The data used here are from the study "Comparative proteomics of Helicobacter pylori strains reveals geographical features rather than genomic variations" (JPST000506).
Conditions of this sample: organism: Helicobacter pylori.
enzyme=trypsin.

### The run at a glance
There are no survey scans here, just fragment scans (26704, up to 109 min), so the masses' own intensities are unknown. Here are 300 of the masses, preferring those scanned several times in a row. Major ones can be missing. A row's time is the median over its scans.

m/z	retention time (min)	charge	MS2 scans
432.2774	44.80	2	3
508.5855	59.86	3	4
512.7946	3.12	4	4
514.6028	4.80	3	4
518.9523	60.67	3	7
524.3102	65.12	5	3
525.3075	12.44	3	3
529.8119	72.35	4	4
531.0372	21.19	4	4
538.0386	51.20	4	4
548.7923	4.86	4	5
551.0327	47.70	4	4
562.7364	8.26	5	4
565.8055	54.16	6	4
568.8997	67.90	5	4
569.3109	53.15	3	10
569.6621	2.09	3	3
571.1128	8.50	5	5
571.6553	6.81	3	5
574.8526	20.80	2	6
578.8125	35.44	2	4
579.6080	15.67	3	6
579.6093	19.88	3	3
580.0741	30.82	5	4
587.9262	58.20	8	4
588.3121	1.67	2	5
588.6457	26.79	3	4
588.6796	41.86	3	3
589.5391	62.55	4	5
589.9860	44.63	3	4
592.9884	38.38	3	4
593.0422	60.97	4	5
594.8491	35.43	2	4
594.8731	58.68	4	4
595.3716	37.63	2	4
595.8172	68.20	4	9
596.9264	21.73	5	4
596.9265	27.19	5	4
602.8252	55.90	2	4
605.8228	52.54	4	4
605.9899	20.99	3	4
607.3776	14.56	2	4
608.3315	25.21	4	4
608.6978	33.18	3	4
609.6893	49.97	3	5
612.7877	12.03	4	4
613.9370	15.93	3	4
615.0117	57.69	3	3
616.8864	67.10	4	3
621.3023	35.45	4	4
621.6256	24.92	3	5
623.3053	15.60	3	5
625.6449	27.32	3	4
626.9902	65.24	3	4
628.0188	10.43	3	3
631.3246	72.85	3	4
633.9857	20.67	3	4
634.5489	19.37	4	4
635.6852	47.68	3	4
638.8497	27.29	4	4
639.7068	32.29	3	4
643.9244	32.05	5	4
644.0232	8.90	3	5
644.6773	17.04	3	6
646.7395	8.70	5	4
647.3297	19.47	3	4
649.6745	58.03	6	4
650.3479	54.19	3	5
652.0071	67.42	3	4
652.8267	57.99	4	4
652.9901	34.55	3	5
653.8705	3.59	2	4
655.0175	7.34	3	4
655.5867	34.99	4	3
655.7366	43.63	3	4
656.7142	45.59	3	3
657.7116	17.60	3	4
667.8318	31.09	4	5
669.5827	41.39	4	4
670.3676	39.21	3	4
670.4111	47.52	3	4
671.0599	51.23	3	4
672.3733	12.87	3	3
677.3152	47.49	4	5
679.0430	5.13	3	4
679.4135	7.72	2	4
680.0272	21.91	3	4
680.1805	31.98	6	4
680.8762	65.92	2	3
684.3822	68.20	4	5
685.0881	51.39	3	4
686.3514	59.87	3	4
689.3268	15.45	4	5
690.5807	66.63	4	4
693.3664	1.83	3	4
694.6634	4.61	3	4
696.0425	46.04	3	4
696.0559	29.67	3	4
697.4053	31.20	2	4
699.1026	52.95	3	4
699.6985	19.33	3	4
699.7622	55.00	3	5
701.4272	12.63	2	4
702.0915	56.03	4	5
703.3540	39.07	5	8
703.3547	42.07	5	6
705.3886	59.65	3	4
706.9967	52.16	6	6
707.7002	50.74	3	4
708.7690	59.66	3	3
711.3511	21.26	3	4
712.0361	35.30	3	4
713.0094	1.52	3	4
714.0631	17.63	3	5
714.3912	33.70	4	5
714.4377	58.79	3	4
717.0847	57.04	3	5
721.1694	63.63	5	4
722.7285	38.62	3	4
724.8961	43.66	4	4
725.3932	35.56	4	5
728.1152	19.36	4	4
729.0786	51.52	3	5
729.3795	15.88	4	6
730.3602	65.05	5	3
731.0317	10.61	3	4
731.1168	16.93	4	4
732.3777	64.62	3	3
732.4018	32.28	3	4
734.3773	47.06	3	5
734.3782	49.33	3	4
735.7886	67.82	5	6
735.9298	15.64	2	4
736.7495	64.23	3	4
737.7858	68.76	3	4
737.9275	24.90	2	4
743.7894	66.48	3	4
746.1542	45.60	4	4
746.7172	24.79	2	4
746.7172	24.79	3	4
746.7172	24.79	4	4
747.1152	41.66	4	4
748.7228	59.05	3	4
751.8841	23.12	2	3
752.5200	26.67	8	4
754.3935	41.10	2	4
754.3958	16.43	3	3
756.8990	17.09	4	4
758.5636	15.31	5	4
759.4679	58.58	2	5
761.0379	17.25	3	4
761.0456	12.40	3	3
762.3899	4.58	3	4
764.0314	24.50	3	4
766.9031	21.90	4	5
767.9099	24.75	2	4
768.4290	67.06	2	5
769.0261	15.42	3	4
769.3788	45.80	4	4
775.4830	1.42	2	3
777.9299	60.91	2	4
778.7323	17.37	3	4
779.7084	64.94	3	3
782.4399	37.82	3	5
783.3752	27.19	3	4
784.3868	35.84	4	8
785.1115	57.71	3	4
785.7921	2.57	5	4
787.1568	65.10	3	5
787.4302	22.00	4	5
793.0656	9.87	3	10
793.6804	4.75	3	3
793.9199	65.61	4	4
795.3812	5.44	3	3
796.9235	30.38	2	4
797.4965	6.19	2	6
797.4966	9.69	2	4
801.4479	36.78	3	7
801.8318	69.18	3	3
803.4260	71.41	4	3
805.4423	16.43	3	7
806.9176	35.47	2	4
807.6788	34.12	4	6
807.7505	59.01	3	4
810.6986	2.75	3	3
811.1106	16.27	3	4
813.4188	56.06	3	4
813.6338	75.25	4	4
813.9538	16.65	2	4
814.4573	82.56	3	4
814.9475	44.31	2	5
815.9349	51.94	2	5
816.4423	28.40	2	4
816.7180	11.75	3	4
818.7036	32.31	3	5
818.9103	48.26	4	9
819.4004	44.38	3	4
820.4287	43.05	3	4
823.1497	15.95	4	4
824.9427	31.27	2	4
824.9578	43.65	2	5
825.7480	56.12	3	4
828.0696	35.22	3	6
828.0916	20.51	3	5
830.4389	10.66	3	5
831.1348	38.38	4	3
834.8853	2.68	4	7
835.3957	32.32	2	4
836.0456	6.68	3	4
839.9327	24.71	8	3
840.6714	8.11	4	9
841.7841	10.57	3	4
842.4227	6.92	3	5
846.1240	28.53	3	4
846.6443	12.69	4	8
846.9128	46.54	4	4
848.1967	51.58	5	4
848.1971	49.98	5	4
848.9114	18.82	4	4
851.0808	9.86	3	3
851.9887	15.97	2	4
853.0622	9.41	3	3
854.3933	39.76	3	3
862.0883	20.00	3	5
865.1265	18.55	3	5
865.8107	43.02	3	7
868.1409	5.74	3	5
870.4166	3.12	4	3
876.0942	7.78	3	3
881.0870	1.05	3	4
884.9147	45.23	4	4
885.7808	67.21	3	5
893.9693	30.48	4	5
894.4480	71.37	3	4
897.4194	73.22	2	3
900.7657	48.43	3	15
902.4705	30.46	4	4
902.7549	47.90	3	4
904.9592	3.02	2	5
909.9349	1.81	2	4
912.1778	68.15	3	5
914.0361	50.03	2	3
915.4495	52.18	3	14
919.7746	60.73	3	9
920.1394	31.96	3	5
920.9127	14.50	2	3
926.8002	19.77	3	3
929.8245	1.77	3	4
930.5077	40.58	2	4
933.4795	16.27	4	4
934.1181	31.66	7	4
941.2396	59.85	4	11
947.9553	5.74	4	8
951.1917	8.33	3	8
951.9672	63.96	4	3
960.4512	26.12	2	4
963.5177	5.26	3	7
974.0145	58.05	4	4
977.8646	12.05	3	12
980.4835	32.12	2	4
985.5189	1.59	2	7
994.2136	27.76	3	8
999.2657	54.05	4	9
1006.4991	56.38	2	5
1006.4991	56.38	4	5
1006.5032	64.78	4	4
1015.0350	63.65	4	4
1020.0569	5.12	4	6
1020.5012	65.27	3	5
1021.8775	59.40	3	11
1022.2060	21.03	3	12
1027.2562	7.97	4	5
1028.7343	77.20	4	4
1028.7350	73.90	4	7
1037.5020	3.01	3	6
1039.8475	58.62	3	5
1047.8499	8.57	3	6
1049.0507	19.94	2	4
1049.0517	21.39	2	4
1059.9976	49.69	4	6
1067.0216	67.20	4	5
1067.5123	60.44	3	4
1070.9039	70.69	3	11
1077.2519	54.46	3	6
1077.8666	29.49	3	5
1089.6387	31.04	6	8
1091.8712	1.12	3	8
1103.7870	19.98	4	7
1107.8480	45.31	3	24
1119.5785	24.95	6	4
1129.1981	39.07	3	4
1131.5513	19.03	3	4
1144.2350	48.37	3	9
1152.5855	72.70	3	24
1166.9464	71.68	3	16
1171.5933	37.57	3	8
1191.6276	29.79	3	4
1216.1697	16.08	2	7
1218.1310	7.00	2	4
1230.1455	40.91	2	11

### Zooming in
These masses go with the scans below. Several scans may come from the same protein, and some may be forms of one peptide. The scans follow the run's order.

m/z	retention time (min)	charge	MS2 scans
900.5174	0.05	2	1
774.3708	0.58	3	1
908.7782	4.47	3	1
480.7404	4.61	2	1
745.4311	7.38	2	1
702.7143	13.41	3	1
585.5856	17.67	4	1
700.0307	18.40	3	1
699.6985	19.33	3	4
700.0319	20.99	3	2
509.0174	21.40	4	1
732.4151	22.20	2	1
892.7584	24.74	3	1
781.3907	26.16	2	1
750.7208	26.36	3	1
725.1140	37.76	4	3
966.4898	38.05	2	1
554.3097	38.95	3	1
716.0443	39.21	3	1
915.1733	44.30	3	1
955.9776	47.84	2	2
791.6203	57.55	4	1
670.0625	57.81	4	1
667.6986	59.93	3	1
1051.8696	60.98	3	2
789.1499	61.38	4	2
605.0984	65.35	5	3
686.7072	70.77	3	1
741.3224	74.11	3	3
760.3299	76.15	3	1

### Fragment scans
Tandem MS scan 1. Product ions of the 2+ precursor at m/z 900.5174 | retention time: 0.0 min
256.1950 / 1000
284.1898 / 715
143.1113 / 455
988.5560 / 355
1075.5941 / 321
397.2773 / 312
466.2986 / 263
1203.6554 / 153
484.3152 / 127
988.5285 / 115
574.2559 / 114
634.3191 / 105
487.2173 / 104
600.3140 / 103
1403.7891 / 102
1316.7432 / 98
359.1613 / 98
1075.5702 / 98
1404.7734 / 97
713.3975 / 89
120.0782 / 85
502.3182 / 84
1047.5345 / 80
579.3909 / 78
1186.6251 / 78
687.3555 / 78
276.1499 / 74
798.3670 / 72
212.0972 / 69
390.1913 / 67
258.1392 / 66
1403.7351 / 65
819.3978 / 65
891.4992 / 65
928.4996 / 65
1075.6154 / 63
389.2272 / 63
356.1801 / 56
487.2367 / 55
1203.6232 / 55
Best candidate: [+57.0215]-ILLSLQSPFNQLIEK
Certainty: 70%
Other contenders: anything else [30%]
Peaks accounted for: 276.1499: y2; 389.2272: y3; 502.3182: y4; 891.4992: y7; 988.5560: y8; 1075.5702: y9; 1203.6232: y10; 1316.7432: y11; 1403.7351: y12; 284.1898: b2; 397.2773: b3; 484.3152: b4; 258.1392: y2-H2O; 1186.6251: y10-NH3; 466.2986: b4-H2O; 579.3909: b5-H2O; 143.1113: a1; 256.1950: a2; 600.3140: PFNQL internal; 713.3975: PFNQLI internal; 120.0782: immonium F

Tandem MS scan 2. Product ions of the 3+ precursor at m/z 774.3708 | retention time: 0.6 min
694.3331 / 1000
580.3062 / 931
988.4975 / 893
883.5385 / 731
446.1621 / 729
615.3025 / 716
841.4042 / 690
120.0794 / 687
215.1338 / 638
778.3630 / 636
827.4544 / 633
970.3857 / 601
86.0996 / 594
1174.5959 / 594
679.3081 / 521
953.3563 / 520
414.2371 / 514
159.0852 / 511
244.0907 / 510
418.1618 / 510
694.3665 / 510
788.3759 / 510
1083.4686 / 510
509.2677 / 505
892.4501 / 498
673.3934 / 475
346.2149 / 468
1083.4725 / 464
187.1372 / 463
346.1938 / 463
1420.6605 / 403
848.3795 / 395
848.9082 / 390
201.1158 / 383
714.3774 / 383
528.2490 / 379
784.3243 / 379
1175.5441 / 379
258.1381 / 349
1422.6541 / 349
Best candidate: TLQAMNELDMGEFFNAYAQK
Certainty: 90%
Peaks accounted for: 346.2149: y3; 509.2677: y4; 580.3062: y5; 694.3665: y6; 841.4042: y7; 988.4975: y8; 1174.5959: y10; 1420.6605: y12; 215.1338: b2; 414.2371: b4; 788.3759: b7; 258.1381: y2-NH3; 528.2490: b5-NH3; 187.1372: a2; 86.0996: immonium L/I; 120.0794: immonium F

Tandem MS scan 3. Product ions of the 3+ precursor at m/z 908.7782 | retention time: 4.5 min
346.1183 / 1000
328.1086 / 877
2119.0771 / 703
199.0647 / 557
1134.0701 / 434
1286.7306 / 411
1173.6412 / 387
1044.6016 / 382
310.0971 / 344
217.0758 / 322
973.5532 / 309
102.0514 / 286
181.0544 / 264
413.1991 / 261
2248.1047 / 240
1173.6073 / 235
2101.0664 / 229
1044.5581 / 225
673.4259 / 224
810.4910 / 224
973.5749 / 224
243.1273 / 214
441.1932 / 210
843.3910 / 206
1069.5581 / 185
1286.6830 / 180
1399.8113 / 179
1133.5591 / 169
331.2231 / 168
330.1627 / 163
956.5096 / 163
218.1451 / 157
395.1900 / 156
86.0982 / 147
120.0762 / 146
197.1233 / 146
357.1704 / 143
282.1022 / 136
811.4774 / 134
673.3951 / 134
Best candidate: ESEIFGSNSMNELLEAYHTQILAK
Certainty: 99%
Peaks accounted for: 218.1451: y2; 331.2231: y3; 673.4259: y6; 810.4910: y7; 973.5532: y8; 1044.6016: y9; 1173.6412: y10; 1286.7306: y11; 1399.8113: y12; 2119.0771: y19; 1133.5591: y20^2; 217.0758: b2; 346.1183: b3; 956.5096: y8-NH3; 2101.0664: y19-H2O; 2248.1047: y20-H2O; 199.0647: b2-H2O; 328.1086: b3-H2O; 441.1932: b4-H2O; 102.0514: a1; 330.1627: SEI internal; 86.0982: immonium L/I; 1134.0701: y20^2 M+1

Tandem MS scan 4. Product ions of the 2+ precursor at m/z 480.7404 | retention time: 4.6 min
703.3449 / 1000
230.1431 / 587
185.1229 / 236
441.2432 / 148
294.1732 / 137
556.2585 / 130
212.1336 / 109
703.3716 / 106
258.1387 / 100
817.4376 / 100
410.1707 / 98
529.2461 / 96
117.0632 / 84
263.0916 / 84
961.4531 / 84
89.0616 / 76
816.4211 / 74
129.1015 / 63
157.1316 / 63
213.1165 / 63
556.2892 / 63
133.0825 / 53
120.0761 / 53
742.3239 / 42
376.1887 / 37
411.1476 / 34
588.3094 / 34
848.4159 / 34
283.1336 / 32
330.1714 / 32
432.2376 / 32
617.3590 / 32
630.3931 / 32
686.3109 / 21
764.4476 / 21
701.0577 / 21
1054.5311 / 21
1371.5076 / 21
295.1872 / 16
Best candidate: EKFDFFK
Certainty: 98%
Peaks accounted for: 294.1732: y2; 441.2432: y3; 556.2892: y4; 703.3449: y5; 258.1387: b2; 129.1015: y1-H2O; 686.3109: y5-NH3; 230.1431: a2; 410.1707: FDF internal; 120.0761: immonium F

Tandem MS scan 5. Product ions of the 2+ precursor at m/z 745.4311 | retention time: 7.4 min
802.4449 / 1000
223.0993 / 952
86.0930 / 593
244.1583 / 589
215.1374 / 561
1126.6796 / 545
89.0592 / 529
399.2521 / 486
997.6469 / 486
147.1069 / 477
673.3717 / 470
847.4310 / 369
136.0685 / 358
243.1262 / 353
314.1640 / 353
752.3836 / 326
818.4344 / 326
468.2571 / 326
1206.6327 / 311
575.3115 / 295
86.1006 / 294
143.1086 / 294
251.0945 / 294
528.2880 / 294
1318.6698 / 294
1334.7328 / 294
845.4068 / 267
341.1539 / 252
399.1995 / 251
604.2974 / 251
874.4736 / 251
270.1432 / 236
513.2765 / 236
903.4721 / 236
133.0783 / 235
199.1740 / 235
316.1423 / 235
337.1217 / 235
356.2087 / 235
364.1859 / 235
Best candidate: SYLELEAILTIPK
Certainty: 90%
Peaks accounted for: 244.1583: y2; 997.6469: y9; 1126.6796: y10; 251.0945: b2; 364.1859: b3; 223.0993: a2

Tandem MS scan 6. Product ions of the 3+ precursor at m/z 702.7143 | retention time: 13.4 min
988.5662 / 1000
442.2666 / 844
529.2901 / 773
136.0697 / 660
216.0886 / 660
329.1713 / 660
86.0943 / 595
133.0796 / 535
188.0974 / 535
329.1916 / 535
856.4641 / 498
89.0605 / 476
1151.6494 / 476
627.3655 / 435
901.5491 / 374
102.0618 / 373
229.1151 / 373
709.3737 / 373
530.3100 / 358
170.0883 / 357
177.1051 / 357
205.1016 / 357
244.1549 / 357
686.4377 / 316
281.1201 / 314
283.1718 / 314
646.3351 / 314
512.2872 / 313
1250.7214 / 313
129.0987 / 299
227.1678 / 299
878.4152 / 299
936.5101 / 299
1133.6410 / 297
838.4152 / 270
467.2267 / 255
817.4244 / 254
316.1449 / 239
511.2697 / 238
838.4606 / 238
Best candidate: [+57.0215]-SAILSPTEVYSNTLLELAK
Certainty: 35%
Other contenders: anything else [65%]
Peaks accounted for: 686.4377: y6; 901.5491: y8; 988.5662: y9; 1151.6494: y10; 1250.7214: y11; 329.1916: b3; 442.2666: b4; 529.2901: b5; 856.4641: b8; 1133.6410: y10-H2O; 511.2697: b5-H2O; 709.3737: b7-H2O; 838.4152: b8-H2O; 188.0974: a2; 86.0943: immonium L/I

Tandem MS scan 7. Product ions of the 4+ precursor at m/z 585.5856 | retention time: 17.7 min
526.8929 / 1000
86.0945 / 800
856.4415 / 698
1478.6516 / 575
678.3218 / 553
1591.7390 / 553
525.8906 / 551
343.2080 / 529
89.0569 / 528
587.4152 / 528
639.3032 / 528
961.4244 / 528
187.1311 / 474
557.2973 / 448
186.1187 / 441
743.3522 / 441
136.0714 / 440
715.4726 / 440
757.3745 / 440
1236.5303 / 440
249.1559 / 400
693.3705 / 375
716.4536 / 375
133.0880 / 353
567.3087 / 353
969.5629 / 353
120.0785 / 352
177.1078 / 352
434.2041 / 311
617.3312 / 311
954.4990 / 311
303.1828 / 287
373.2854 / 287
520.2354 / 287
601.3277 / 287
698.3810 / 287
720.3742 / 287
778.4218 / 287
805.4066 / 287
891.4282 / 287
Best candidate: no peptide assigned

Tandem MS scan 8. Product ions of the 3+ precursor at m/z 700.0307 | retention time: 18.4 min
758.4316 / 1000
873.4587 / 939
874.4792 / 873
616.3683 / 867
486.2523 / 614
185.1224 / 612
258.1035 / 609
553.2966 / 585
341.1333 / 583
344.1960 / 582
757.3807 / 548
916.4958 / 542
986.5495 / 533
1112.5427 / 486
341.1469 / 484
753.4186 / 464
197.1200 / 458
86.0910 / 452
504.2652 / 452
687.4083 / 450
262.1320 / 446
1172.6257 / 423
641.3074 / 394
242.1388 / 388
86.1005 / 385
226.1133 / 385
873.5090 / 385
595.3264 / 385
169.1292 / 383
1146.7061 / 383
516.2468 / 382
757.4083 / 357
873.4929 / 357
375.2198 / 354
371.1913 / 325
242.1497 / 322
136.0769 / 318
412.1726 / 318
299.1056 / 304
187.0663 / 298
Best candidate: ALGDPVFPQDALDAALQIDK at M+1
Certainty: 85%
Other contenders: ALGDPVFPQ[+0.9840]DALDAALQIDK [5%]
A deamidated peptide is hard to tell from a heavier isotope of the unmodified one.
Fragments explained for the leading candidate: 262.1320: y2; 375.2198: y3; 616.3683: y5; 687.4083: y6; 344.1960: y6^2; 758.4316: y7; 873.4587: y8; 986.5495: y9; 1172.6257: y11; 185.1224: b2; 242.1497: b3; 553.2966: b6; 486.2523: y4-NH3; 258.1035: DAA internal; 341.1469: PQD internal; 371.1913: ALDA internal

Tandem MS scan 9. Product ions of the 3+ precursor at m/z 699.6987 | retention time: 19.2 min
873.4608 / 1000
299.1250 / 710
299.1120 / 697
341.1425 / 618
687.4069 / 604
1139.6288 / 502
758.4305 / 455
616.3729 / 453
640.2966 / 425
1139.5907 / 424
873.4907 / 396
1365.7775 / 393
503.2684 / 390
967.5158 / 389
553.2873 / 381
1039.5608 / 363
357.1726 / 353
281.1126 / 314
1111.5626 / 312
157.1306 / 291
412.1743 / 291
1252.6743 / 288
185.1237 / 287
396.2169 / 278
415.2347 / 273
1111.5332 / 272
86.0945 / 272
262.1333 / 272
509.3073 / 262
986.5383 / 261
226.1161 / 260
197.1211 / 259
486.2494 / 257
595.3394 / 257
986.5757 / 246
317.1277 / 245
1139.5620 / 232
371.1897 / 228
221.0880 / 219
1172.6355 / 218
Best candidate: ALGDPVFPQDALDAALQIDK
Certainty: 99%
Peaks accounted for: 262.1333: y2; 503.2684: y4; 616.3729: y5; 687.4069: y6; 758.4305: y7; 873.4608: y8; 986.5383: y9; 1172.6355: y11; 185.1237: b2; 357.1726: b4; 553.2873: b6; 1111.5332: b11; 486.2494: y4-NH3; 1039.5608: y10-H2O; 157.1306: a2; 226.1161: PQ internal; 341.1425: PQD internal; 371.1897: ALDA internal; 412.1743: PQDA internal; 86.0945: immonium L/I

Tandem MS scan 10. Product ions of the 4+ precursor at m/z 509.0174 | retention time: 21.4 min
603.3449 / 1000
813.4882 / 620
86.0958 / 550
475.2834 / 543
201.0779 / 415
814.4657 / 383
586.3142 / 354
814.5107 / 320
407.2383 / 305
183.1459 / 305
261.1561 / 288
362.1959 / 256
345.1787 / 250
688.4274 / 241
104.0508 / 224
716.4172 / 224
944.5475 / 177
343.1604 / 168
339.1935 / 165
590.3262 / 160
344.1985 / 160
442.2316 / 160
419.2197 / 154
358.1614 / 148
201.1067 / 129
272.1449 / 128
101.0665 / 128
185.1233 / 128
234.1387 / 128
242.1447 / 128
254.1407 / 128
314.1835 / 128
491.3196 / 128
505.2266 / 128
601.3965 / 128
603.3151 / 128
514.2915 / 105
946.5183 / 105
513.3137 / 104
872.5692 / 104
Best candidate: GTIFLDEIAEMPLQLQSK
Certainty: 45%
Other contenders: GTIFLDEIAEMPIQLQSK [45%]
The I/L forms fit the peaks equally well.
Fragments explained for the leading candidate: 234.1387: y2; 362.1959: y3; 475.2834: y4; 603.3449: y5; 716.4172: y6; 813.4882: y7; 407.2383: y7^2; 944.5475: y8; 419.2197: b4; 344.1985: y3-H2O; 345.1787: y3-NH3; 586.3142: y5-NH3; 254.1407: b3-H2O; 514.2915: b5-H2O; 185.1233: IA internal; 242.1447: LQ internal; 261.1561: IF internal; 339.1935: PLQ internal; 505.2266: FLDE internal; 86.0958: immonium L/I; 101.0665: immonium Q; 104.0508: immonium M

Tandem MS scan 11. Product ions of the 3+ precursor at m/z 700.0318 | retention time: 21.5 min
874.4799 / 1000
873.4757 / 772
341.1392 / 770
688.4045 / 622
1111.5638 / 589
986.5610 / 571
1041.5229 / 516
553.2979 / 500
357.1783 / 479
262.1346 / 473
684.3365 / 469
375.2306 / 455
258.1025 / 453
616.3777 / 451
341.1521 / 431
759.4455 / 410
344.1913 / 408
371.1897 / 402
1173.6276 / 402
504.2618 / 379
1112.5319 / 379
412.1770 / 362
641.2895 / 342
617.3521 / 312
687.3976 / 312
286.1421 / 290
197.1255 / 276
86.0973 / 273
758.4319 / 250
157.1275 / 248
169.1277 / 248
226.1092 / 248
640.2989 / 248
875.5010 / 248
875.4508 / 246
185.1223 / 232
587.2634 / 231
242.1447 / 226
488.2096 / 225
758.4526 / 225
Best candidate: ALGDPVFPQDALDAALQIDK at M+1
Certainty: 80%
Other contenders: ALGDPVFPQ[+0.9840]DALDAALQIDK [5%]; anything else [15%]
A deamidated peptide is hard to tell from a heavier isotope of the unmodified one.
Fragments explained for the leading candidate: 262.1346: y2; 375.2306: y3; 616.3777: y5; 687.3976: y6; 758.4319: y7; 873.4757: y8; 986.5610: y9; 185.1223: b2; 242.1447: b3; 357.1783: b4; 553.2979: b6; 1111.5638: b11; 157.1275: a2; 286.1421: LGD internal; 341.1521: PQD internal; 371.1897: ALDA internal; 412.1770: PQDA internal; 488.2096: FPQD internal; 640.2989: PQDALD internal; 684.3365: PVFPQD internal; 86.0973: immonium L/I; 688.4045: y6 M+1; 759.4455: y7 M+1; 874.4799: y8 M+1

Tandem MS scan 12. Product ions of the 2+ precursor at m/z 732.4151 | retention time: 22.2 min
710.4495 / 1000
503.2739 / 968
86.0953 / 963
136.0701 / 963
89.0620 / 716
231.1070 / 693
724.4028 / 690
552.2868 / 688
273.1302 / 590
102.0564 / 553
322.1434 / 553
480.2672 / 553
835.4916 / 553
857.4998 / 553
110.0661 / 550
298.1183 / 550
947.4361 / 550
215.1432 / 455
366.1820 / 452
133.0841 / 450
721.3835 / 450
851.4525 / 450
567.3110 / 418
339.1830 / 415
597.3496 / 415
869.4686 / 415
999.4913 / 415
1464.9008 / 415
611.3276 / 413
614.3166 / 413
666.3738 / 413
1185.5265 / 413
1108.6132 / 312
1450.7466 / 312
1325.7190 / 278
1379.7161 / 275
Best candidate: no peptide assigned

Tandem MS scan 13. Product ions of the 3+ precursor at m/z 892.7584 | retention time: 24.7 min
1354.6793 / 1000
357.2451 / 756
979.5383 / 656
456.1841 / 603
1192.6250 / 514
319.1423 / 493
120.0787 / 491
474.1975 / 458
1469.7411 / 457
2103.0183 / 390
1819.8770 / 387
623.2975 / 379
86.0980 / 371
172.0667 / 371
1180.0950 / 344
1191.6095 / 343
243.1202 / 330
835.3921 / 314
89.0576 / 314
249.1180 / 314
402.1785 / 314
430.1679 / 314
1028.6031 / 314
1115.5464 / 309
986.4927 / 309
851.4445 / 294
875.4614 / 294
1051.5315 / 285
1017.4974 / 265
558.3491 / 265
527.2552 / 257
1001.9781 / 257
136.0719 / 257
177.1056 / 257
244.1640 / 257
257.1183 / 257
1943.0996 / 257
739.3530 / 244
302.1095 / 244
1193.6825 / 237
Best candidate: NGFGAQVALSMMDYPDFGFRDPLK
Certainty: 90%
Peaks accounted for: 357.2451: y3; 979.5383: y8; 1191.6095: y10; 1354.6793: y11; 1469.7411: y12; 1001.9781: y17^2; 1051.5315: y18^2; 1115.5464: y19^2; 172.0667: b2; 319.1423: b3; 302.1095: b3-NH3; 430.1679: b5-NH3; 86.0980: immonium L/I; 120.0787: immonium F

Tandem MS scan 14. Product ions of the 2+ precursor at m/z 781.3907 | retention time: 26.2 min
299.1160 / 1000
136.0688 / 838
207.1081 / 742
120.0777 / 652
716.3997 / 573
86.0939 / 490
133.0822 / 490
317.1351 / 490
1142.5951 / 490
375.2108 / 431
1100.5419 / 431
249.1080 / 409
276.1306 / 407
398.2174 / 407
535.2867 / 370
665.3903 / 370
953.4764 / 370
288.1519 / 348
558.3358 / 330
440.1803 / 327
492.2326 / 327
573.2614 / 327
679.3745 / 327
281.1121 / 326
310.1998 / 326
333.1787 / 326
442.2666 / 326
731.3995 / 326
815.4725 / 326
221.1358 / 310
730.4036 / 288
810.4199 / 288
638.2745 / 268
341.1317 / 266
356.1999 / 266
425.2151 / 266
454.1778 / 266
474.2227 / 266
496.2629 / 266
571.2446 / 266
Best candidate: none found

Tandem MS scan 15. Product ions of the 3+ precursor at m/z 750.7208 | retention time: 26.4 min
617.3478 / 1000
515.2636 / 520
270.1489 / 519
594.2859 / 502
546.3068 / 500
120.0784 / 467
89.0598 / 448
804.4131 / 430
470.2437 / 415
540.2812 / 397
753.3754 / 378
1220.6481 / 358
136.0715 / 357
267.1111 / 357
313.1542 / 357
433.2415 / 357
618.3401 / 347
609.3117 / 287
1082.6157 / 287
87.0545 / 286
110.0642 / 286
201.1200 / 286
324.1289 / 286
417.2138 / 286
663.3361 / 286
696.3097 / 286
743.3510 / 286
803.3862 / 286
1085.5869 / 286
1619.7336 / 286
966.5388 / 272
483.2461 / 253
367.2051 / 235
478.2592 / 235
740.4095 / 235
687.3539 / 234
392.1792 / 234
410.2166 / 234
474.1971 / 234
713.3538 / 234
Best candidate: no confident match

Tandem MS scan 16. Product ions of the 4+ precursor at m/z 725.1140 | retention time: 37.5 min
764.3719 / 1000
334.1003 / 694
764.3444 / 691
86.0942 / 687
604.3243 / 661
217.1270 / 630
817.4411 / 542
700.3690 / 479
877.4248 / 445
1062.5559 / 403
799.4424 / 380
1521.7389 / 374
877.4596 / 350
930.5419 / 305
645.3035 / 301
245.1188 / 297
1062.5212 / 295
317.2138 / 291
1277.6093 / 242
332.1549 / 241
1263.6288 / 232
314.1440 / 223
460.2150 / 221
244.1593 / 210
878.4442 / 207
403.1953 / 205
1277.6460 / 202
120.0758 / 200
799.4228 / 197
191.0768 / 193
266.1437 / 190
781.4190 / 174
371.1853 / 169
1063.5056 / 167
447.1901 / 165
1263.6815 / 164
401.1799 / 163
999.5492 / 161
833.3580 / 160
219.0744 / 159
Best candidate: LPSVSFSVISMDLPFSQGQIC[+57.0215]GTEGIK
Certainty: 80%
Other contenders: LPSVSFSVISMDLPFSQGQIC[+57.0215]GAESIK [5%]
More than one peptide fits the precursor and some of the fragments.
Fragments explained for the leading candidate: 317.2138: y3; 604.3243: y6; 764.3719: y7; 877.4596: y8; 1062.5212: y10; 1277.6093: y12; 1521.7389: y14; 817.4411: b8; 930.5419: b9; 1263.6288: b12; 700.3690: b7-H2O; 799.4424: b8-H2O; 999.5492: b10-H2O; 314.1440: QGQ internal; 332.1549: PFS internal; 334.1003: SMD internal; 401.1799: SQGQ internal; 447.1901: ISMD internal; 460.2150: PFSQ internal; 645.3035: PFSQGQ internal; 86.0942: immonium L/I

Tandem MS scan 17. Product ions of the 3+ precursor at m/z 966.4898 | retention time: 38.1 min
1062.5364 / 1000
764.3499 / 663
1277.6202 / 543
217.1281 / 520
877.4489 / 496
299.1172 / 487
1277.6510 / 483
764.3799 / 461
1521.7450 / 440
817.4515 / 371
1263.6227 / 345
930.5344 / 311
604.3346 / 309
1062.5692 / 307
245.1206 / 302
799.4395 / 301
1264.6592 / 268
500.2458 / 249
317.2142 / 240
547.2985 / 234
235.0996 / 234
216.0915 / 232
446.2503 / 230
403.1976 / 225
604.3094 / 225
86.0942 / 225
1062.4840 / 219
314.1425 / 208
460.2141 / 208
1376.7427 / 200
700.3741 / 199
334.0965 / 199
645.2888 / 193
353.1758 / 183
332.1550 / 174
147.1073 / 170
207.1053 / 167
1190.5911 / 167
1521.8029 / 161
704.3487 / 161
Best candidate: LPSVSFSVISMDLPFSQGQIC[+57.0215]GTEGIK
Certainty: 98%
Peaks accounted for: 147.1073: y1; 317.2142: y3; 446.2503: y4; 547.2985: y5; 604.3346: y6; 764.3499: y7; 877.4489: y8; 1062.5364: y10; 1190.5911: y11; 1277.6202: y12; 1521.7450: y14; 817.4515: b8; 930.5344: b9; 1263.6227: b12; 1376.7427: b13; 704.3487: y13-NH3^2; 700.3741: b7-H2O; 799.4395: b8-H2O; 314.1425: QGQ internal; 460.2141: PFSQ internal; 86.0942: immonium L/I

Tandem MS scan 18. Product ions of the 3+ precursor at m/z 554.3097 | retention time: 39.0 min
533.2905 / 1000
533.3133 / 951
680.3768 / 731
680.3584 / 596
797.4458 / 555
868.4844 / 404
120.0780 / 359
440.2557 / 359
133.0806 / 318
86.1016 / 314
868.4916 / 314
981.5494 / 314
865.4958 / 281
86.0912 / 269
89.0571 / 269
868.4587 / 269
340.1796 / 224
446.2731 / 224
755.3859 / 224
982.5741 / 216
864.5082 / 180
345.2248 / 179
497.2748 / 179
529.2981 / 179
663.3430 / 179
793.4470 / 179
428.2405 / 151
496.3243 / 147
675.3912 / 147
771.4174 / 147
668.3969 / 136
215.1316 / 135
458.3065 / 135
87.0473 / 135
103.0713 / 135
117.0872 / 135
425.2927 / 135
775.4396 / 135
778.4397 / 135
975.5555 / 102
Best candidate: DTKLPLEALFSTLGR
Certainty: 99%
Peaks accounted for: 345.2248: y3; 446.2731: y4; 533.3133: y5; 680.3768: y6; 793.4470: y7; 864.5082: y8; 497.2748: y9^2; 668.3969: b6; 797.4458: b7; 868.4844: b8; 981.5494: b9; 215.1316: y4-NH3^2; 663.3430: y6-NH3; 775.4396: y7-H2O; 975.5555: y9-H2O; 440.2557: b4-H2O; 120.0780: immonium F

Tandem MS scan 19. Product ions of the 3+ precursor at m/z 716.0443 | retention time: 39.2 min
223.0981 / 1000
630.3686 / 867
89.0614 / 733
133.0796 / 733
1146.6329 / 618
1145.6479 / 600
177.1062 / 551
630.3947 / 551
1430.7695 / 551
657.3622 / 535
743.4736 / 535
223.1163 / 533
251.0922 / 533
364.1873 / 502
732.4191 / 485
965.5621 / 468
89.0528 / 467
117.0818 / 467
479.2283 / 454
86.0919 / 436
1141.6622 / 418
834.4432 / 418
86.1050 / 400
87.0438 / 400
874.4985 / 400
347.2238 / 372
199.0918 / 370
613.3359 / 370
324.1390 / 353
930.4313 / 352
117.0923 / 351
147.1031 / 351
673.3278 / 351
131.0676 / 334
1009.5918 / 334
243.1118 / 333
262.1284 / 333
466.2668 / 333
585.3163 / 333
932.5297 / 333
Best candidate: LGLEIMLC[+57.0215]APSSMLPSVSLK
Certainty: 90%
Peaks accounted for: 347.2238: y3; 630.3947: y6; 743.4736: y7; 874.4985: y8; 1145.6479: y11; 657.3622: b6; 613.3359: y6-NH3; 1146.6329: y11 M+1

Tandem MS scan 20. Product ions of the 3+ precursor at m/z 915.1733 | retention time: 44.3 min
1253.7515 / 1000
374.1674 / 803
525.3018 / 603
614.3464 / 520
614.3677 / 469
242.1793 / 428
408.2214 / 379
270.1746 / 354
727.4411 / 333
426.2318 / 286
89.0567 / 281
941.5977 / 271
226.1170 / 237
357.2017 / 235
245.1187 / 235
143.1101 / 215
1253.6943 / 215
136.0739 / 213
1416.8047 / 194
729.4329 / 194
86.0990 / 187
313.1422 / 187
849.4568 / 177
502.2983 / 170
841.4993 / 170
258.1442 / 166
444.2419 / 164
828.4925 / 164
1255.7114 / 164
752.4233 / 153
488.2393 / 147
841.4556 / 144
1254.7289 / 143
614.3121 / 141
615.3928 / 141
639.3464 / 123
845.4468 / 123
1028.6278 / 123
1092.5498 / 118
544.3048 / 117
Best candidate: [+57.0215]-LVSSVALNPFELYPQSLVNLNIQK
Certainty: 75%
Other contenders: anything else [25%]
Peaks accounted for: 502.2983: y4; 615.3928: y5; 729.4329: y6; 828.4925: y7; 941.5977: y8; 1028.6278: y9; 1253.6943: y11; 1416.8047: y12; 270.1746: b2; 357.2017: b3; 444.2419: b4; 614.3464: b6; 727.4411: b7; 841.4993: b8; 258.1442: y2-NH3; 1092.5498: y19-NH3^2; 426.2318: b4-H2O; 525.3018: b5-H2O; 242.1793: a2; 226.1170: PQ internal; 374.1674: PFE internal; 639.3464: PQSLVN internal; 86.0990: immonium L/I; 136.0739: immonium Y

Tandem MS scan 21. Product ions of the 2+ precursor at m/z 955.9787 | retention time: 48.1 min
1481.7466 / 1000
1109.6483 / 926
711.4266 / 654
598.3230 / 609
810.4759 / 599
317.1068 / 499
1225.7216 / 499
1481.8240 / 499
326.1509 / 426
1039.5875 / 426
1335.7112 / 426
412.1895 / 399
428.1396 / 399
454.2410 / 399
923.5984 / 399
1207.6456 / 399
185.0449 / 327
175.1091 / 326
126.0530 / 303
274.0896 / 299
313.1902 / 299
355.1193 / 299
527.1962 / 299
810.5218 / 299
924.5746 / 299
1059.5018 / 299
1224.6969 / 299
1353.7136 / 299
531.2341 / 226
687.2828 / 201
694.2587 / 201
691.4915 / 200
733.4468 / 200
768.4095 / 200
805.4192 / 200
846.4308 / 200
Best candidate: DSGGIEQDADIVLFLYR
Certainty: 99%
Peaks accounted for: 598.3230: y4; 711.4266: y5; 810.4759: y6; 923.5984: y7; 1109.6483: y9; 1224.6969: y10; 1481.7466: y12; 317.1068: b4; 687.2828: b7; 1207.6456: y10-NH3; 1335.7112: y11-NH3; 846.4308: y15-NH3^2; 412.1895: b5-H2O

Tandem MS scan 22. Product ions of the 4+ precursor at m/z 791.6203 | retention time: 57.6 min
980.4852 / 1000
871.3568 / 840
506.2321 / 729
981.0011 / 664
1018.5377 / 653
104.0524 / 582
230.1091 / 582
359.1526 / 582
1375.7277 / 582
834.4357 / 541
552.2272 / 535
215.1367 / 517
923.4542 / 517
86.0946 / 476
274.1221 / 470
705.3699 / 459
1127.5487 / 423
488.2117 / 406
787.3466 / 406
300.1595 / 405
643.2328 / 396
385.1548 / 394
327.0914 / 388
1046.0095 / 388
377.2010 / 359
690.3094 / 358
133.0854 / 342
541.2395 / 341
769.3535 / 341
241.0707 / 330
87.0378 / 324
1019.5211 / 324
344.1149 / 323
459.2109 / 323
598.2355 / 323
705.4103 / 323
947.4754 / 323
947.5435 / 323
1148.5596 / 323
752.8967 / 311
Best candidate: [+42.0106]-MTQEELDALMNGGDLENLEALEAKEETK
Certainty: 90%
Peaks accounted for: 377.2010: y3; 506.2321: y4; 705.3699: y6; 834.4357: y7; 947.4754: y8; 1018.5377: y9; 923.4542: y17^2; 980.4852: y18^2; 1046.0095: y19^2; 385.1548: b3-H2O; 643.2328: b5-H2O; 871.3568: b7-H2O; 787.3466: precursor-NH3^4; 230.1091: TQ internal; 300.1595: LDA internal; 344.1149: NGGD internal; 359.1526: TQE internal; 86.0946: immonium L/I; 104.0524: immonium M; 981.0011: y18^2 M+1

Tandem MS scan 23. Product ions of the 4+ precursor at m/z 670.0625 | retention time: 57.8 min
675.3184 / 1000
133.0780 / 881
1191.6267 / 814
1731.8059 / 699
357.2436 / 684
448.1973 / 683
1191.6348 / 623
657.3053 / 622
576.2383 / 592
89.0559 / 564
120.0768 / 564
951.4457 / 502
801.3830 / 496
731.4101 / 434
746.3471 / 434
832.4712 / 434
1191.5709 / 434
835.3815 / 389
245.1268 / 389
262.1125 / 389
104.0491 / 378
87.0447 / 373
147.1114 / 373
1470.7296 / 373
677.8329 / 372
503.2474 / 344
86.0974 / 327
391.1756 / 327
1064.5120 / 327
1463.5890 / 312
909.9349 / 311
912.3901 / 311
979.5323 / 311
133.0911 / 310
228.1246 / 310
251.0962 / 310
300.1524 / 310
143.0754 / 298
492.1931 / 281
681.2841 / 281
Relative to scan 13, this peptide measures about 0.97 Da heavier. Shared peaks include scan 13's y3, y8 and y10.
Best candidate: N[+0.9840]GFGAQVALSMMDYPDFGFRDPLK
Certainty: 95%
Peaks accounted for: 147.1114: y1; 357.2436: y3; 832.4712: y7; 979.5323: y8; 1191.6267: y10; 677.8329: y11^2; 1731.8059: y14; 909.9349: y15^2; 448.1973: b5; 576.2383: b6; 675.3184: b7; 746.3471: b8; 228.1246: y4-NH3^2; 657.3053: b7-H2O; 86.0974: immonium L/I

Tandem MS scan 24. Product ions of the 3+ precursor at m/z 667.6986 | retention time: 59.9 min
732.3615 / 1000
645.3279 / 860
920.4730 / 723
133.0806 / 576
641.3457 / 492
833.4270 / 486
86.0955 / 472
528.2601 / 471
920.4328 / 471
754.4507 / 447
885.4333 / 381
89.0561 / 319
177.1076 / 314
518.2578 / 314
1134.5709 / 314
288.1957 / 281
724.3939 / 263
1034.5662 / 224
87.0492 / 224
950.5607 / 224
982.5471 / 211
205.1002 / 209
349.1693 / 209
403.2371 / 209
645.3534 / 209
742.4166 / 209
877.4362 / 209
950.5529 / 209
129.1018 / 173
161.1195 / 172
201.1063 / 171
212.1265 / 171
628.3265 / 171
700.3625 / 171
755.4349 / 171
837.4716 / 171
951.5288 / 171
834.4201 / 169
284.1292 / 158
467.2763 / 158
Best candidate: ILGVEEIITLSTSPMELR
Certainty: 90%
Peaks accounted for: 288.1957: y2; 645.3279: y5; 732.3615: y6; 833.4270: y7; 920.4328: y8; 1134.5709: y10; 641.3457: b6; 754.4507: b7; 628.3265: y5-NH3; 950.5529: b9-H2O; 86.0955: immonium L/I; 834.4201: y7 M+1

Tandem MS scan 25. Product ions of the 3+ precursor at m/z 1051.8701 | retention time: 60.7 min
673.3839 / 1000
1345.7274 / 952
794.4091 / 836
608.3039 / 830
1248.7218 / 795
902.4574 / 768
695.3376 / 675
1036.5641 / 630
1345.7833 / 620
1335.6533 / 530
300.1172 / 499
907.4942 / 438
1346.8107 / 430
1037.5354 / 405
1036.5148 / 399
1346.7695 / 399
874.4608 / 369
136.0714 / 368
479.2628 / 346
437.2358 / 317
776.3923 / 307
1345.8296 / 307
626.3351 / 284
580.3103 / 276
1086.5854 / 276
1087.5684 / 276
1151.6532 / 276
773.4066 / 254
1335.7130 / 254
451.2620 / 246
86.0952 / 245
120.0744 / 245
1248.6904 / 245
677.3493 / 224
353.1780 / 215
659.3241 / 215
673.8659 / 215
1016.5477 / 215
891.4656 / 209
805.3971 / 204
Best candidate: IEEVHSVLEPSDFYYPPNGLFFEIALK
Certainty: 90%
Peaks accounted for: 1151.6532: y10; 1248.6904: y11; 673.3839: y12^2; 608.3039: b5; 695.3376: b6; 794.4091: b7; 907.4942: b8; 1036.5148: b9; 1335.6533: b12; 776.3923: b7-H2O; 659.3241: b12-H2O^2; 580.3103: a5; 300.1172: PSD internal; 479.2628: PPNGL internal; 626.3351: PPNGLF internal; 86.0952: immonium L/I; 1037.5354: b9 M+1

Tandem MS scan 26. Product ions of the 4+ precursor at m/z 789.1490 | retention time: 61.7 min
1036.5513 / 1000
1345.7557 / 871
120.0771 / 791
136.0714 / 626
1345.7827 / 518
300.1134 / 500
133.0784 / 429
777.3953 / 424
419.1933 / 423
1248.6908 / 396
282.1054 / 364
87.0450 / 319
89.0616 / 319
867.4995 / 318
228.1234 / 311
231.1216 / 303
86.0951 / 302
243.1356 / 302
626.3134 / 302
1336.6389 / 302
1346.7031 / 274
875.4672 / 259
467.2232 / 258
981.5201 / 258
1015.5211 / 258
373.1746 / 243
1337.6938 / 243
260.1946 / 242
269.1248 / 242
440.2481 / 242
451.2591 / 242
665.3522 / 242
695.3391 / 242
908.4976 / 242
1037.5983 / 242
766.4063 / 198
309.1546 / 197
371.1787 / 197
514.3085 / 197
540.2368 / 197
Best candidate: IEEVHSVLEPSDFYYPPNGLFFEIALK
Certainty: 90%
Peaks accounted for: 260.1946: y2; 867.4995: y7; 1037.5983: y9; 1248.6908: y11; 1345.7557: y12; 243.1356: b2; 695.3391: b6; 1036.5513: b9; 269.1248: PNG internal; 309.1546: PPN internal; 86.0951: immonium L/I

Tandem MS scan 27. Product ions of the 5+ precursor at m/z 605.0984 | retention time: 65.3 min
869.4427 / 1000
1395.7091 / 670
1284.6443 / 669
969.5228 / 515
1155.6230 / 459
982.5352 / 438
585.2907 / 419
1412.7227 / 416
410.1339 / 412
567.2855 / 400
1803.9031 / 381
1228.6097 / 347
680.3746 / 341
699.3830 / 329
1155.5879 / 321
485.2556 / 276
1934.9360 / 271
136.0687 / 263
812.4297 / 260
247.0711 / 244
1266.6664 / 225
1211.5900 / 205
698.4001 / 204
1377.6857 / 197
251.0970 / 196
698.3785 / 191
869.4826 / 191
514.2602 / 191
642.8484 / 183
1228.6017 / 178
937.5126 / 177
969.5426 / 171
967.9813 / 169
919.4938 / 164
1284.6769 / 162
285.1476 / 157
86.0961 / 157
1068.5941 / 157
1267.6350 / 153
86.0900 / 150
Best candidate: DKANDLKALVSEIEM[+15.9949]HNQELLQTHTK
Certainty: 35%
Other contenders: anything else [65%]
Peaks accounted for: 1211.5900: y10; 869.4427: y14^2; 969.5228: y25^3; 969.5426: b9; 485.2556: b9^2; 1068.5941: b10; 1155.6230: b11; 1284.6769: b12; 642.8484: b12^2; 699.3830: b13^2; 1266.6664: b12-H2O; 1267.6350: b12-NH3; 86.0961: immonium L/I

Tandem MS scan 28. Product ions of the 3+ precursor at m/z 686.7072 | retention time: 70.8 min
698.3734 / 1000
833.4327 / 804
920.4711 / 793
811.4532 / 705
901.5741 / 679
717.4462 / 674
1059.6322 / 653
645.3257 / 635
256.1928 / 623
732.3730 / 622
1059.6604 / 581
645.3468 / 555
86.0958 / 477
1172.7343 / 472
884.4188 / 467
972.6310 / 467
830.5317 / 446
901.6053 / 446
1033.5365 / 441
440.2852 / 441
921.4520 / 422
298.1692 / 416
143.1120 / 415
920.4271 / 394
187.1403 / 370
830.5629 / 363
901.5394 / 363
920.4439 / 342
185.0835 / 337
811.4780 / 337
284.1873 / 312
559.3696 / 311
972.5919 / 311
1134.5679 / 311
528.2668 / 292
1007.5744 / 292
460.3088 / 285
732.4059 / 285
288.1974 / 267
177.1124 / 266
Against scan 24, this peptide measures about 57.03 Da heavier. Recurring here: scan 24's y2, y6, y7, y8 and y10. Moved by the same mass: that scan's b6 to 698.3734.
Best candidate: [+57.0215]-ILGVEEIITLSTSPMELR
Certainty: 60%
Other contenders: anything else [40%]
Peaks accounted for: 288.1974: y2; 645.3468: y5; 732.3730: y6; 833.4327: y7; 920.4439: y8; 1033.5365: y9; 1134.5679: y10; 284.1873: b2; 440.2852: b4; 698.3734: b6; 811.4532: b7; 1007.5744: b9-H2O; 256.1928: a2; 86.0958: immonium L/I

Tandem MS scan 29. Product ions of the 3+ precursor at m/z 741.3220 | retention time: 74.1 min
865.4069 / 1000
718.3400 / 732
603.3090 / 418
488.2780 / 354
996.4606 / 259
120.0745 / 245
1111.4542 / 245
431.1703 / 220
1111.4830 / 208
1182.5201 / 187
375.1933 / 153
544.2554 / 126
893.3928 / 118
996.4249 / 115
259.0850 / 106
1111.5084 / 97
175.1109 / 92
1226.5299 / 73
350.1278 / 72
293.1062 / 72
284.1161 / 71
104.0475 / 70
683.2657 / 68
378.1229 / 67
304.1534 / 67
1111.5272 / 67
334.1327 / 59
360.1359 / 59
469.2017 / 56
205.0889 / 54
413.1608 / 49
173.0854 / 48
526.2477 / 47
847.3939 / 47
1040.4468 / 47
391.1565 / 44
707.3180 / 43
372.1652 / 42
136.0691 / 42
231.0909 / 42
Best candidate: ATEEIYEGFADMFDDLAER
Certainty: 99%
Peaks accounted for: 175.1109: y1; 304.1534: y2; 375.1933: y3; 488.2780: y4; 603.3090: y5; 718.3400: y6; 865.4069: y7; 996.4606: y8; 1111.4542: y9; 1182.5201: y10; 173.0854: b2; 431.1703: b4; 544.2554: b5; 707.3180: b6; 893.3928: b8; 1040.4468: b9; 1111.4830: b10; 1226.5299: b11; 847.3939: y7-H2O; 284.1161: b3-H2O; 413.1608: b4-H2O; 526.2477: b5-H2O; 231.0909: TE internal; 259.0850: EE internal; 293.1062: YE internal; 334.1327: EGF internal; 350.1278: YEG internal; 360.1359: TEE internal; 378.1229: FDD internal; 391.1565: GFAD internal

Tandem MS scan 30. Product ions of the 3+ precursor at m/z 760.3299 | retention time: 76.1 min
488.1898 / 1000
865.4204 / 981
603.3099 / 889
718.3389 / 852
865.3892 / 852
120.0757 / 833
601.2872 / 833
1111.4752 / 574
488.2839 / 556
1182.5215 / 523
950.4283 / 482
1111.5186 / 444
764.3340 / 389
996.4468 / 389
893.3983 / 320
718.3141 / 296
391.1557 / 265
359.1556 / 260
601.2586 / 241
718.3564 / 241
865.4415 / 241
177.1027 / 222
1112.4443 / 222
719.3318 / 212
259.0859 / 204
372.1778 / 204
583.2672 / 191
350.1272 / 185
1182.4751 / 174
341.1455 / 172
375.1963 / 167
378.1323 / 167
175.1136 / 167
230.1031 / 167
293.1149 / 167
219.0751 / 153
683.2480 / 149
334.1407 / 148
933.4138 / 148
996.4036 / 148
Against scan 29, the neutral mass is about 57.02 Da heavier. Recurring here: scan 29's y3, y4, y5, y6, y7, y8, y9 and y10. Shifted by that mass: that scan's b4 to 488.1898, b5 to 601.2872, b6 to 764.3340, b8 to 950.4283.
Best candidate: [+57.0215]-ATEEIYEGFADMFDDLAER
Certainty: 70%
Other contenders: anything else [30%]
Peaks accounted for: 175.1136: y1; 375.1963: y3; 488.2839: y4; 603.3099: y5; 718.3389: y6; 865.4204: y7; 996.4468: y8; 1111.4752: y9; 1182.5215: y10; 359.1556: b3; 488.1898: b4; 601.2872: b5; 764.3340: b6; 893.3983: b7; 950.4283: b8; 341.1455: b3-H2O; 583.2672: b5-H2O; 865.3892: a7; 293.1149: YE internal; 334.1407: EGF internal; 372.1778: EEI internal; 378.1323: FDD internal; 391.1557: GFAD internal; 719.3318: y6 M+1

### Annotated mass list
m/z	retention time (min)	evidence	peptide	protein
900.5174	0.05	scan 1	[+57.0215]-ILLSLQSPFNQLIEK (uncertain)	ureF, if the peptide is right
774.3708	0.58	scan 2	TLQAMNELDMGEFFNAYAQK	ureF
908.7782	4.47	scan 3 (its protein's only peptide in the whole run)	ESEIFGSNSMNELLEAYHTQILAK	Iron-sulfur cluster carrier protein (A0ABD7CBP1) (rests on one peptide)
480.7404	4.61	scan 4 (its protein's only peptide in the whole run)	EKFDFFK	tpiA (rests on one peptide)
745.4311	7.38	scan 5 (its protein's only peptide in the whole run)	SYLELEAILTIPK	amiC (rests on one peptide)
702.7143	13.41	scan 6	[+57.0215]-SAILSPTEVYSNTLLELAK (only a guess)	a variant or close relative of dxs, if the peptide is right
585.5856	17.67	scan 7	unknown	-
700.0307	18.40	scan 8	ALGDPVFPQDALDAALQIDK at M+1	Uncharacterized protein (A0AAE7P7T9)
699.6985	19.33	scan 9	ALGDPVFPQDALDAALQIDK	Uncharacterized protein (A0AAE7P7T9)
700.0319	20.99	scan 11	ALGDPVFPQDALDAALQIDK at M+1 (uncertain)	Uncharacterized protein (A0AAE7P7T9)
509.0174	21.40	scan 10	GTIFLDEIAEMPLQLQSK (I or L uncertain)	flgR
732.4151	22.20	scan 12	unknown	-
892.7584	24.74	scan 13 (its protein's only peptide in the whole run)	NGFGAQVALSMMDYPDFGFRDPLK	fliW1 (rests on one peptide)
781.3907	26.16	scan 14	unknown	-
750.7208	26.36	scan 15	unknown	-
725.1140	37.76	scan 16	LPSVSFSVISMDLPFSQGQIC[+57.0215]GTEGIK (uncertain)	a variant or close relative of tpx, if the peptide is right
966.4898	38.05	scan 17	LPSVSFSVISMDLPFSQGQIC[+57.0215]GTEGIK	a variant or close relative of tpx
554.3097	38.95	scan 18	DTKLPLEALFSTLGR	Nickel-dependent hydrogenase large subunit (A0A7K1P1Y1)
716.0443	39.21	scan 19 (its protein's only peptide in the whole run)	LGLEIMLC[+57.0215]APSSMLPSVSLK	pyrB (rests on one peptide)
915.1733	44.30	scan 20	[+57.0215]-LVSSVALNPFELYPQSLVNLNIQK (uncertain)	a variant or close relative of glmM, if the peptide is right
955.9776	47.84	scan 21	DSGGIEQDADIVLFLYR	Replicative DNA helicase (A0A6F8EFF1)
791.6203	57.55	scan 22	[+42.0106]-MTQEELDALMNGGDLENLEALEAKEETK	Chemotaxis protein (A0AAE7PHN8)
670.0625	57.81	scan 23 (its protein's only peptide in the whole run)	N[+0.9840]GFGAQVALSMMDYPDFGFRDPLK	fliW1 (rests on one peptide)
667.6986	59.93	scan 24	ILGVEEIITLSTSPMELR	a variant or close relative of ureF
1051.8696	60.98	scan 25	IEEVHSVLEPSDFYYPPNGLFFEIALK	Replicative DNA helicase (A0A6F8EFF1)
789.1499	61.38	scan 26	IEEVHSVLEPSDFYYPPNGLFFEIALK	Replicative DNA helicase (A0A6F8EFF1)
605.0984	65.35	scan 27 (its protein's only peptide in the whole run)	DKANDLKALVSEIEM[+15.9949]HNQELLQTHTK (only a guess)	Mannose-1-phosphate guanylyltransferase/mannose-6-phosphate isomerase (A0A438WIG9), if the peptide is right (rests on one peptide)
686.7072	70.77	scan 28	[+57.0215]-ILGVEEIITLSTSPMELR (uncertain)	a variant or close relative of ureF, if the peptide is right
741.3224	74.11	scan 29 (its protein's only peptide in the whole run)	ATEEIYEGFADMFDDLAER	dps (rests on one peptide)
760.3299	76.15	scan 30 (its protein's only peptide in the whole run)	[+57.0215]-ATEEIYEGFADMFDDLAER (uncertain)	dps, if the peptide is right (rests on one peptide)

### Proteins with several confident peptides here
- Scans 2 and 24: 2 peptides of Urease accessory protein UreF (ureF, Q09065) or of its close relatives. Scans 1 and 28 may belong here too.
- Scans 21, 25 and 26: 2 peptides of Replicative DNA helicase (A0A6F8EFF1). These scans cover residues 28-54 and 374-390 of its 488 residues.